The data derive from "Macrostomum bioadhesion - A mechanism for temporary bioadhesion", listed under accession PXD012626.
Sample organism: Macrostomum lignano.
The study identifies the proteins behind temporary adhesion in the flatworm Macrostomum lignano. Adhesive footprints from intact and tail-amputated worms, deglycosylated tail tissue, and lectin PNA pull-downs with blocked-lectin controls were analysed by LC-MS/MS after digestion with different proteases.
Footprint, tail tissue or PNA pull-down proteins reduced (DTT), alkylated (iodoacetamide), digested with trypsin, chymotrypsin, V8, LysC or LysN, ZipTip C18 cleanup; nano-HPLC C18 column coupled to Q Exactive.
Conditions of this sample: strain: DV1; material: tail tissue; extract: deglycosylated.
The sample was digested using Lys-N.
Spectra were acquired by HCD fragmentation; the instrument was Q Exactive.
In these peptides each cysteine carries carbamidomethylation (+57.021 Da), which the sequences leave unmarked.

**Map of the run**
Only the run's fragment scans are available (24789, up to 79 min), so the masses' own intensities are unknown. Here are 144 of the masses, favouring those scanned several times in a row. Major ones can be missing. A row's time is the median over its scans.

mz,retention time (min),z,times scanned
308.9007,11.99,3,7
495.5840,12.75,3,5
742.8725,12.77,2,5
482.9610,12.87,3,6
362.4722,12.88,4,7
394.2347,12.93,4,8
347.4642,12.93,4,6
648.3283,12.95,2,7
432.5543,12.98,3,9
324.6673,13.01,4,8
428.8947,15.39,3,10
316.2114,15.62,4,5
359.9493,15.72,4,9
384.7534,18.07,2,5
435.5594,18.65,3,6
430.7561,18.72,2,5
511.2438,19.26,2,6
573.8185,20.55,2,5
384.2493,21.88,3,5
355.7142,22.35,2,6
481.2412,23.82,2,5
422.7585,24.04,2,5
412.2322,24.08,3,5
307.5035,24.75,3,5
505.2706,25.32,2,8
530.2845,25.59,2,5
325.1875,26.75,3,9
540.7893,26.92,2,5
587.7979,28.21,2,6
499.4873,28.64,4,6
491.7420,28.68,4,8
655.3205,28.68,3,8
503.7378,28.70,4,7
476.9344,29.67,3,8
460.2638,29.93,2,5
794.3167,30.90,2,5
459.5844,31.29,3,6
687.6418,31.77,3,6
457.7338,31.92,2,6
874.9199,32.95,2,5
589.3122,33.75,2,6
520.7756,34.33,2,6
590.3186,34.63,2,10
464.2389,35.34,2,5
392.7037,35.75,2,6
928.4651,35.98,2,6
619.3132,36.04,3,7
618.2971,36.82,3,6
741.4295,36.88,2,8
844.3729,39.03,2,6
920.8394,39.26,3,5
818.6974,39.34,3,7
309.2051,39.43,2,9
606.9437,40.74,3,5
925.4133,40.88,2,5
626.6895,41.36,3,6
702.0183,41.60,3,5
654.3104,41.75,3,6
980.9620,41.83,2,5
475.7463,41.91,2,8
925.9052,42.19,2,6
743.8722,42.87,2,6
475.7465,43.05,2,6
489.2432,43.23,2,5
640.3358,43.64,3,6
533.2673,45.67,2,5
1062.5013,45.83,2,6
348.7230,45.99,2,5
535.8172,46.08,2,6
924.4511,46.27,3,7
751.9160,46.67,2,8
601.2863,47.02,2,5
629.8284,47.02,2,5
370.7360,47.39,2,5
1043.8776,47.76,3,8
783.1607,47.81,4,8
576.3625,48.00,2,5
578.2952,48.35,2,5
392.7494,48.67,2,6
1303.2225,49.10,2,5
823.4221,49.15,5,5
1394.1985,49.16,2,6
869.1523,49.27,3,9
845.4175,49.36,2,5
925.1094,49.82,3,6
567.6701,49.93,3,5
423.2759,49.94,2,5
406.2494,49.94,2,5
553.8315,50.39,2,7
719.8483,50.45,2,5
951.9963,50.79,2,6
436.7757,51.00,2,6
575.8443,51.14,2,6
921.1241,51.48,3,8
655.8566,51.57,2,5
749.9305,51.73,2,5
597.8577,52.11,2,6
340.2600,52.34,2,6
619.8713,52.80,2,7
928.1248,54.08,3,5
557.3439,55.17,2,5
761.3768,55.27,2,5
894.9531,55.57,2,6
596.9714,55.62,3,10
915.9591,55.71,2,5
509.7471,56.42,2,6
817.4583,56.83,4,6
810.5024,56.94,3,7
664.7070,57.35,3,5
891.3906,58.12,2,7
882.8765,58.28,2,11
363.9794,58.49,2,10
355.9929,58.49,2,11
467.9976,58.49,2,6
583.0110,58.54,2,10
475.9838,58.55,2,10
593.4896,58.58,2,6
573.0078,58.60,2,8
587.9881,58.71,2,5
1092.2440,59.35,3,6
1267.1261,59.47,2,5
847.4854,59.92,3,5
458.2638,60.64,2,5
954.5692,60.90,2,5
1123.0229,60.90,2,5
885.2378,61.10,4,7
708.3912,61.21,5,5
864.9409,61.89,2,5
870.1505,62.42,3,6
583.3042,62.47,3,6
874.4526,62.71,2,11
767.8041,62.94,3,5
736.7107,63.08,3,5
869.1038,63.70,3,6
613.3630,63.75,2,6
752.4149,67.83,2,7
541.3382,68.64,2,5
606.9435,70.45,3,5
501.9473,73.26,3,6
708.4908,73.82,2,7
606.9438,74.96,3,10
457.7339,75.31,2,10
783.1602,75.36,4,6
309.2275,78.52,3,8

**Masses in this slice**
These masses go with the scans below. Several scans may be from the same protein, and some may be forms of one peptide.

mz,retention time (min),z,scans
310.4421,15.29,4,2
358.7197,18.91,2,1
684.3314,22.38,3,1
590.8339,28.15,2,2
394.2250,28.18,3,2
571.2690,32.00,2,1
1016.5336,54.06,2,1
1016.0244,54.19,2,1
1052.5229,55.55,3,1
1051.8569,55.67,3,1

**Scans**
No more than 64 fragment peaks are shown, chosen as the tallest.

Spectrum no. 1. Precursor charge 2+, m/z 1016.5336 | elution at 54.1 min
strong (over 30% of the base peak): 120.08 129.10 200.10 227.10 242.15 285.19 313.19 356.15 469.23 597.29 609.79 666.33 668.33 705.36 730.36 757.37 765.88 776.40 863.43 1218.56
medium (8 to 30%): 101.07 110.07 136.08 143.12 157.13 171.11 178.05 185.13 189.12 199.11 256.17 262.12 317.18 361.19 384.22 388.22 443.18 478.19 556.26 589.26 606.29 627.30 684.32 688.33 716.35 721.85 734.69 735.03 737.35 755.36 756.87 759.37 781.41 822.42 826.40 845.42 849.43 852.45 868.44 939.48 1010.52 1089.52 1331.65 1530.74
What each peak is:
189.12  y2
317.18  y4
388.22  y5
606.29  b5
705.36  b6
776.40  b7
863.43  b8
1089.52  b10
1218.56  b11
609.79  b11^2
1331.65  b12
666.33  b12^2
730.36  b13^2
1530.74  b14
765.88  b14^2
822.42  b15^2
171.11  y2-H2O
199.11  b2-NH3
589.26  b5-NH3
688.33  b6-NH3
759.37  b7-NH3
845.42  b8-H2O
756.87  b14-H2O^2
757.37  b14-NH3^2
849.43  b16-NH3^2
157.13  int(AL-CO)
185.13  int(AL)
200.10  int(QA)
227.10  int(PE)
242.15  int(LQ)
256.17  int(ALA)
262.12  int(NF)
313.19  int(LQA)
356.15  int(PEE)
361.19  int(NFV)
384.22  int(QALA)
443.18  int(SPEE)
469.23  int(PEEL)
478.19  int(SENF)
597.29  int(PEELQ)
668.33  int(PEELQA)
101.07  Imm-Q
120.08  Imm-F
Call: KSENFVASPEELQALAAGIG picked at isotope +1
How sure: probable, 90%
From: Profilin (BOX15_Mlig021957g1, A0A267E4Y7)

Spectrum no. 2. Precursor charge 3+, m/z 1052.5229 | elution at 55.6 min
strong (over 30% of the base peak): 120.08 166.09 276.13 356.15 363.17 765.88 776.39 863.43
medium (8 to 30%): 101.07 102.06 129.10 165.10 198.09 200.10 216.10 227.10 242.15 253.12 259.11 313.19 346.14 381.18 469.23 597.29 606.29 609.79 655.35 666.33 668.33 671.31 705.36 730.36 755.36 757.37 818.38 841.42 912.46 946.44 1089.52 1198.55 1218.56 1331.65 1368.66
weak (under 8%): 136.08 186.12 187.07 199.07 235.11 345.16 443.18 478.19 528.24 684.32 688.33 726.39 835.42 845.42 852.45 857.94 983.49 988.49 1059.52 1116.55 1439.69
What each peak is:
166.09  y1
253.12  y2
381.18  y3
528.24  y4
1198.55  y11
1368.66  y13
1439.69  y14
606.29  b5
705.36  b6
776.39  b7
863.43  b8
1089.52  b10
1218.56  b11
609.79  b11^2
1331.65  b12
666.33  b12^2
730.36  b13^2
765.88  b14^2
857.94  b16^2
235.11  y2-H2O
363.17  y3-H2O
688.33  b6-NH3
845.42  b8-H2O
757.37  b14-NH3^2
186.12  int(GK)
187.07  int(GE)
198.09  int(QS-H2O)
200.10  int(QA)
216.10  int(QS)
227.10  int(PE)
242.15  int(LQ)
276.13  int(FQ)
313.19  int(LQA)
356.15  int(PEE)
443.18  int(SPEE)
469.23  int(PEEL)
478.19  int(SENF)
597.29  int(PEELQ)
668.33  int(PEELQA)
101.07  Imm-Q
102.06  Imm-E
120.08  Imm-F
Call: KSENFVASPEELQALAAGIGKNNAGEFQSF picked at isotope +2
How sure: confident, 99%
From: Profilin (BOX15_Mlig021957g1, A0A267E4Y7)

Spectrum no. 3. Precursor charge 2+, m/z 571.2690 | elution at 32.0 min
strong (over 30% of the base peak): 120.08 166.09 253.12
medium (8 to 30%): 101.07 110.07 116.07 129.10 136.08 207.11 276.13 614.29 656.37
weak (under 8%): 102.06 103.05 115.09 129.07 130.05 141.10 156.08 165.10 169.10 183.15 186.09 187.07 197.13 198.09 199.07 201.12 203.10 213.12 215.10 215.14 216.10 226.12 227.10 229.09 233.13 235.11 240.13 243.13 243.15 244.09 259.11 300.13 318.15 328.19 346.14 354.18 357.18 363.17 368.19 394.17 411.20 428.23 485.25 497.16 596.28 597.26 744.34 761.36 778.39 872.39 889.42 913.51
What each peak is:
166.09  y1
253.12  y2
243.15  b2
428.23  b4
485.25  b5
614.29  b6
761.36  b7
889.42  b8
235.11  y2-H2O
363.17  y3-H2O
226.12  b2-NH3
411.20  b4-NH3
596.28  b6-H2O
597.26  b6-NH3
744.34  b7-NH3
872.39  b8-NH3
129.07  int(AG)
186.09  int(NA)
187.07  int(GE)
198.09  int(QS-H2O)
216.10  int(QS)
229.09  int(NN)
276.13  int(FQ)
300.13  int(NNA)
101.07  Imm-Q
102.06  Imm-E
120.08  Imm-F
Call: KNNAGEFQSF
How sure: confident, 99%
From: Profilin (BOX15_Mlig021957g1, A0A267E4Y7)

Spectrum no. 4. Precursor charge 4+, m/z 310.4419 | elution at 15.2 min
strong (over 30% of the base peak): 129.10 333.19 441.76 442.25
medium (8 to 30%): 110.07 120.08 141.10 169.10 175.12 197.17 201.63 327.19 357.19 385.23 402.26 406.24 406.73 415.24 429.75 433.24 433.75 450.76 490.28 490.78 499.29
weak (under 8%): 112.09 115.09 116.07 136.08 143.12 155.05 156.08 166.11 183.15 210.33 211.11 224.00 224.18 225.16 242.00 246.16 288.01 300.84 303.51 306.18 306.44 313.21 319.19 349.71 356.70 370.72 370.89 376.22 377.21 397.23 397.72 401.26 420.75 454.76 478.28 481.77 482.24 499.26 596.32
What each peak is:
246.16  y2
402.26  y3
201.63  y3^2
415.24  y7^2
450.76  y8^2
300.84  y8^3
499.29  y9^2
333.19  y9^3
370.89  y10^3
356.70  y6-H2O^2
357.19  y6-NH3^2
406.24  y7-H2O^2
406.73  y7-NH3^2
441.76  y8-H2O^2
442.25  y8-NH3^2
490.28  y9-H2O^2
490.78  y9-NH3^2
224.18  b2-H2O
225.16  b2-NH3
306.18  prec-NH3^4
141.10  int(PA-CO)
169.10  int(PA)
313.21  int(RR)
596.32  int(PAVGRD)
112.09  Imm-R-NH3
306.44  prec-NH3^4 M+1
Call: KLPAVGRDRRA
How sure: confident, 99%
From: Nucleoside phosphorylase domain-containing protein (BOX15_Mlig020606g3, A0A267F8A0)

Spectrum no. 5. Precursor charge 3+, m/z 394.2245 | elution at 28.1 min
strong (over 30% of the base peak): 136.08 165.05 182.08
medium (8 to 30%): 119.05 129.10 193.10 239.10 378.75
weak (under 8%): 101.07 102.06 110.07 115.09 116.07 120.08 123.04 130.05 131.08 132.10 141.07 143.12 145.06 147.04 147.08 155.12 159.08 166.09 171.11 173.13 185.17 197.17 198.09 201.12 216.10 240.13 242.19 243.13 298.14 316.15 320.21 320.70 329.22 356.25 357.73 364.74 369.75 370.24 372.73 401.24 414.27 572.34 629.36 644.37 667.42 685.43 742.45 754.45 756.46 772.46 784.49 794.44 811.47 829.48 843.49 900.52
What each peak is:
182.08  y1
239.10  y2
242.19  b2
572.34  b5
685.43  b6
784.49  b7
667.42  b6-H2O
131.08  int(AS-CO)
141.07  int(AS-H2O)
143.12  int(VA-CO)
145.06  int(SG)
159.08  int(AS)
171.11  int(VA)
173.13  int(SL-CO)
198.09  int(ASG-H2O)
201.12  int(SL)
216.10  int(ASG)
298.14  int(DSL-H2O)
316.15  int(DSL)
136.08  Imm-Y
Call: KLKDSLVASGY
How sure: confident, 99%
From: Profilin (BOX15_Mlig021957g1, A0A267E4Y7)

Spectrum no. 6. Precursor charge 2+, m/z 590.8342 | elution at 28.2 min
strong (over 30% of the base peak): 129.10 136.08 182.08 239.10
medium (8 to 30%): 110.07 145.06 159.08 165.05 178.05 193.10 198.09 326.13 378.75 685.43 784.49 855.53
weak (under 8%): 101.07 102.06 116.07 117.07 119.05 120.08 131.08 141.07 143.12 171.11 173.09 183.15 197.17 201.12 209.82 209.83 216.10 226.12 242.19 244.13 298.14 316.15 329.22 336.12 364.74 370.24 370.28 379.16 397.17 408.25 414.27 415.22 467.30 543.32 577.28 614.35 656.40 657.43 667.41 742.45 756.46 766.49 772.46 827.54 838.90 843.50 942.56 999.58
Same neutral mass as scan 5, in a different charge state and at about the same time. The peaks in common include scan 5's b2, b6, b7, y1 and y2.
What each peak is:
182.08  y1
239.10  y2
326.13  y3
397.17  y4
242.19  b2
370.28  b3
685.43  b6
784.49  b7
855.53  b8
942.56  b9
999.58  b10
379.16  y4-H2O
467.30  b4-H2O
667.41  b6-H2O
766.49  b7-H2O
657.43  a6
827.54  a8
117.07  int(SG-CO)
131.08  int(AS-CO)
141.07  int(AS-H2O)
143.12  int(VA-CO)
145.06  int(SG)
159.08  int(AS)
171.11  int(VA)
198.09  int(ASG-H2O)
201.12  int(SL)
216.10  int(ASG)
244.13  int(KD)
298.14  int(DSL-H2O)
316.15  int(DSL)
415.22  int(DSLV)
136.08  Imm-Y
Call: KLKDSLVASGY
How sure: confident, 99%
From: Profilin (BOX15_Mlig021957g1, A0A267E4Y7)

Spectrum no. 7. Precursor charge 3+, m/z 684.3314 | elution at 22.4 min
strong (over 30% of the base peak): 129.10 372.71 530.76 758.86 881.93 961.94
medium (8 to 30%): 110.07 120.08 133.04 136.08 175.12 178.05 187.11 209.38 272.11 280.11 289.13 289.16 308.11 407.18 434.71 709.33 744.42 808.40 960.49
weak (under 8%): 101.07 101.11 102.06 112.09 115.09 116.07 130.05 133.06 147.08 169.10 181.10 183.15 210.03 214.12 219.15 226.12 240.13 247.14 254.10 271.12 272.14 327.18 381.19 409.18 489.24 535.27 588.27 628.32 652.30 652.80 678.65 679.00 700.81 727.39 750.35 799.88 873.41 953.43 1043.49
What each peak is:
175.12  y1
289.16  y2
489.24  y4
744.42  y6
372.71  y6^2
530.76  y9^2
588.27  y10^2
652.30  y11^2
709.33  y12^2
758.86  y13^2
808.40  y14^2
961.94  y16^2
289.13  b2
535.27  b4
272.14  y2-NH3
628.32  y5-NH3
727.39  y6-NH3
1043.49  y9-NH3
700.81  y12-NH3^2
750.35  y13-NH3^2
799.88  y14-NH3^2
953.43  y16-NH3^2
271.12  b2-H2O
272.11  b2-NH3
101.11  a1
678.65  prec-NH3^3
214.12  int(VN)
219.15  int(FV-CO)
247.14  int(FV)
280.11  int(CF-CO)
308.11  int(CF)
407.18  int(CFV)
101.07  Imm-Q
102.06  Imm-E
112.09  Imm-R-NH3
120.08  Imm-F
133.04  Imm-C(cam)
652.80  y11^2 M+1
Call: KCFVVNQDSNDVRAENR
How sure: confident, 99%
From: Nucleoside phosphorylase domain-containing protein (BOX15_Mlig020606g3, A0A267F8A0)

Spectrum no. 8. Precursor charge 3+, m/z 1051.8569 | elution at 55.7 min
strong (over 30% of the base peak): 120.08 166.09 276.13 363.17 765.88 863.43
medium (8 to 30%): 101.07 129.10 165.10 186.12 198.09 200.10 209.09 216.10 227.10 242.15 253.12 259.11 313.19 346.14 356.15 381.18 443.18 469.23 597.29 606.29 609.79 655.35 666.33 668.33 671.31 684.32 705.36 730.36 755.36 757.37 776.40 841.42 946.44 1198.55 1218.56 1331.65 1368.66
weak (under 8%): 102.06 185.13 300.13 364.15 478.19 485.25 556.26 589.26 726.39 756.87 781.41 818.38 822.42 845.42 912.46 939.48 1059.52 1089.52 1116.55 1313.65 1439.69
What each peak is:
166.09  y1
253.12  y2
381.18  y3
1198.55  y11
1368.66  y13
1439.69  y14
606.29  b5
705.36  b6
776.40  b7
863.43  b8
1089.52  b10
1218.56  b11
609.79  b11^2
1331.65  b12
666.33  b12^2
730.36  b13^2
765.88  b14^2
822.42  b15^2
1313.65  b26^2
363.17  y3-H2O
364.15  y3-NH3
589.26  b5-NH3
845.42  b8-H2O
756.87  b14-H2O^2
757.37  b14-NH3^2
185.13  int(AL)
186.12  int(GK)
198.09  int(QS-H2O)
200.10  int(QA)
209.09  int(PE-H2O)
216.10  int(QS)
227.10  int(PE)
242.15  int(LQ)
276.13  int(FQ)
300.13  int(NNA)
313.19  int(LQA)
356.15  int(PEE)
443.18  int(SPEE)
469.23  int(PEEL)
478.19  int(SENF)
597.29  int(PEELQ)
668.33  int(PEELQA)
101.07  Imm-Q
102.06  Imm-E
120.08  Imm-F
Call: KSENFVASPEELQALAAGIGKNNAGEFQSF
How sure: confident, 99%
From: Profilin (BOX15_Mlig021957g1, A0A267E4Y7)

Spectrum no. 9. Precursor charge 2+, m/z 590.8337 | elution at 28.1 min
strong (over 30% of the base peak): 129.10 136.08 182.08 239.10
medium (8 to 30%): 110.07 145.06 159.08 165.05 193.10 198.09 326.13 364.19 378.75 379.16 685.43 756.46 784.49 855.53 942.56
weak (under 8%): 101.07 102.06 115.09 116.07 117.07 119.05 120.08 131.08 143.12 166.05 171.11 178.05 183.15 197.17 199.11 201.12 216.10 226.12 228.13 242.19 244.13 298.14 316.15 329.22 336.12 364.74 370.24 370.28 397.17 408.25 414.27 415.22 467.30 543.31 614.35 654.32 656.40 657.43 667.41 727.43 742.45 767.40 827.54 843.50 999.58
Same precursor as scan 6 and at about the same time. Recurring here: scan 6's b7, b8, b9, b10, y1, y2, y3 and y4.
What each peak is:
182.08  y1
239.10  y2
326.13  y3
397.17  y4
242.19  b2
370.28  b3
685.43  b6
784.49  b7
855.53  b8
942.56  b9
999.58  b10
379.16  y4-H2O
467.30  b4-H2O
667.41  b6-H2O
657.43  a6
827.54  a8
117.07  int(SG-CO)
131.08  int(AS-CO)
143.12  int(VA-CO)
145.06  int(SG)
159.08  int(AS)
171.11  int(VA)
198.09  int(ASG-H2O)
201.12  int(SL)
216.10  int(ASG)
244.13  int(KD)
298.14  int(DSL-H2O)
316.15  int(DSL)
415.22  int(DSLV)
136.08  Imm-Y
Call: KLKDSLVASGY
How sure: confident, 99%
From: Profilin (BOX15_Mlig021957g1, A0A267E4Y7)

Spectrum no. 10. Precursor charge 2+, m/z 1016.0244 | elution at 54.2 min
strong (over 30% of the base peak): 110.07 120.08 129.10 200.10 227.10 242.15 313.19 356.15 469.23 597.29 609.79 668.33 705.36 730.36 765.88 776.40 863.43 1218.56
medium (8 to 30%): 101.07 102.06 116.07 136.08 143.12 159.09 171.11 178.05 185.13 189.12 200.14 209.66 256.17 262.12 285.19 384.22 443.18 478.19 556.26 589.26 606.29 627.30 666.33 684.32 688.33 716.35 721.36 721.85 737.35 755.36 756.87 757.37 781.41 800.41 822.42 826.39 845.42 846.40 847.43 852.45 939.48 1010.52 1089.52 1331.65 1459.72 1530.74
Compared with scan 8, the neutral mass is about 1122.51 Da lighter. Recurring here: scan 8's b10, b11, b11^2, b12, b12^2, b13^2, b14^2 and b15^2.
What each peak is:
189.12  y2
606.29  b5
705.36  b6
776.40  b7
863.43  b8
1089.52  b10
1218.56  b11
609.79  b11^2
1331.65  b12
666.33  b12^2
1459.72  b13
730.36  b13^2
1530.74  b14
765.88  b14^2
822.42  b15^2
171.11  y2-H2O
589.26  b5-NH3
688.33  b6-NH3
845.42  b8-H2O
846.40  b8-NH3
721.36  b13-H2O^2
721.85  b13-NH3^2
756.87  b14-H2O^2
757.37  b14-NH3^2
185.13  int(AL)
200.10  int(QA)
227.10  int(PE)
242.15  int(LQ)
256.17  int(ALA)
262.12  int(NF)
313.19  int(LQA)
356.15  int(PEE)
384.22  int(QALA)
443.18  int(SPEE)
469.23  int(PEEL)
478.19  int(SENF)
597.29  int(PEELQ)
668.33  int(PEELQA)
101.07  Imm-Q
102.06  Imm-E
120.08  Imm-F
Call: KSENFVASPEELQALAAGIG
How sure: confident, 99%
From: Profilin (BOX15_Mlig021957g1, A0A267E4Y7)

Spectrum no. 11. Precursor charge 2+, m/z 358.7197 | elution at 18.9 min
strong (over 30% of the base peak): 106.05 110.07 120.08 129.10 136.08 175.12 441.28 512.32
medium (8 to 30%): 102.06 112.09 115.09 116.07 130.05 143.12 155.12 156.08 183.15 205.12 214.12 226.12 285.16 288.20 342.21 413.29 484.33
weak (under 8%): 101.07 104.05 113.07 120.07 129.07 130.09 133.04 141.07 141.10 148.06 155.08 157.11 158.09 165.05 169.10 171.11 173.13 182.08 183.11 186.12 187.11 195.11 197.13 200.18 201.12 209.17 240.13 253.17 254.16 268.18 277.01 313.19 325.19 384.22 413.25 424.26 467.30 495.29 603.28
What each peak is:
106.05  y1
205.12  y2
342.21  b3
441.28  b4
512.32  b5
187.11  y2-H2O
325.19  b3-NH3
424.26  b4-NH3
495.29  b5-NH3
200.18  a2
413.29  a4
484.33  a5
285.16  int(NVA)
313.19  int(VNV)
384.22  int(VNVA)
Call: KVNVAVS
How sure: confident, 98%
From: Profilin (BOX15_Mlig021957g1, A0A267E4Y7)

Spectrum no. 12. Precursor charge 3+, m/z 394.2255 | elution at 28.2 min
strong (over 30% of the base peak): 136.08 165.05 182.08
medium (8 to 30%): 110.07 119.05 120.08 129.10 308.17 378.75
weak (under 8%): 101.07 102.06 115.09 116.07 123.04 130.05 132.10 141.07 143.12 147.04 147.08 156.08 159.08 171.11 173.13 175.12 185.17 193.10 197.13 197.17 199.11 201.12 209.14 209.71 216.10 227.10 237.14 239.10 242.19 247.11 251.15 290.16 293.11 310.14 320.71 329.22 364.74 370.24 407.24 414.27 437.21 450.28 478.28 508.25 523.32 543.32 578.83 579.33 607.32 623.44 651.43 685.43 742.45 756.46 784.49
The same neutral mass as scan 6, at another charge and at about the same time. The peaks in common include scan 6's b2, b6, b7, y1 and y2.
What each peak is:
182.08  y1
239.10  y2
242.19  b2
685.43  b6
784.49  b7
216.10  int(ASG)
136.08  Imm-Y
Call: KLKDSLVASGY
How sure: confident, 98%
From: Profilin (BOX15_Mlig021957g1, A0A267E4Y7)

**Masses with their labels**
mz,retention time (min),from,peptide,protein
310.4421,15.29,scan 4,KLPAVGRDRRA,Nucleoside phosphorylase domain-containing protein (A0A267F8A0)
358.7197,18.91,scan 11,KVNVAVS,Profilin (A0A267E4Y7)
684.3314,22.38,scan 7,KCFVVNQDSNDVRAENR,Nucleoside phosphorylase domain-containing protein (A0A267F8A0)
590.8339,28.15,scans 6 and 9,KLKDSLVASGY,Profilin (A0A267E4Y7)
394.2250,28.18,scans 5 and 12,KLKDSLVASGY,Profilin (A0A267E4Y7)
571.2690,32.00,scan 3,KNNAGEFQSF,Profilin (A0A267E4Y7)
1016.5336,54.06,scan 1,KSENFVASPEELQALAAGIG picked at isotope +1,Profilin (A0A267E4Y7)
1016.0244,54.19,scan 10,KSENFVASPEELQALAAGIG,Profilin (A0A267E4Y7)
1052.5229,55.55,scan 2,KSENFVASPEELQALAAGIGKNNAGEFQSF picked at isotope +2,Profilin (A0A267E4Y7)
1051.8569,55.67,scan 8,KSENFVASPEELQALAAGIGKNNAGEFQSF,Profilin (A0A267E4Y7)

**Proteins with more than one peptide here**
- Scans 1, 2, 3, 5, 6, 8, 9, 10, 11 and 12: 5 peptides of Profilin (BOX15_Mlig021957g1, A0A267E4Y7). These scans cover residues 34-63 and 122-139 of its 139 residues.
- Scans 4 and 7: 2 peptides of Nucleoside phosphorylase domain-containing protein (BOX15_Mlig020606g3, A0A267F8A0). These scans cover residues 74-90 and 328-338 of its 581 residues.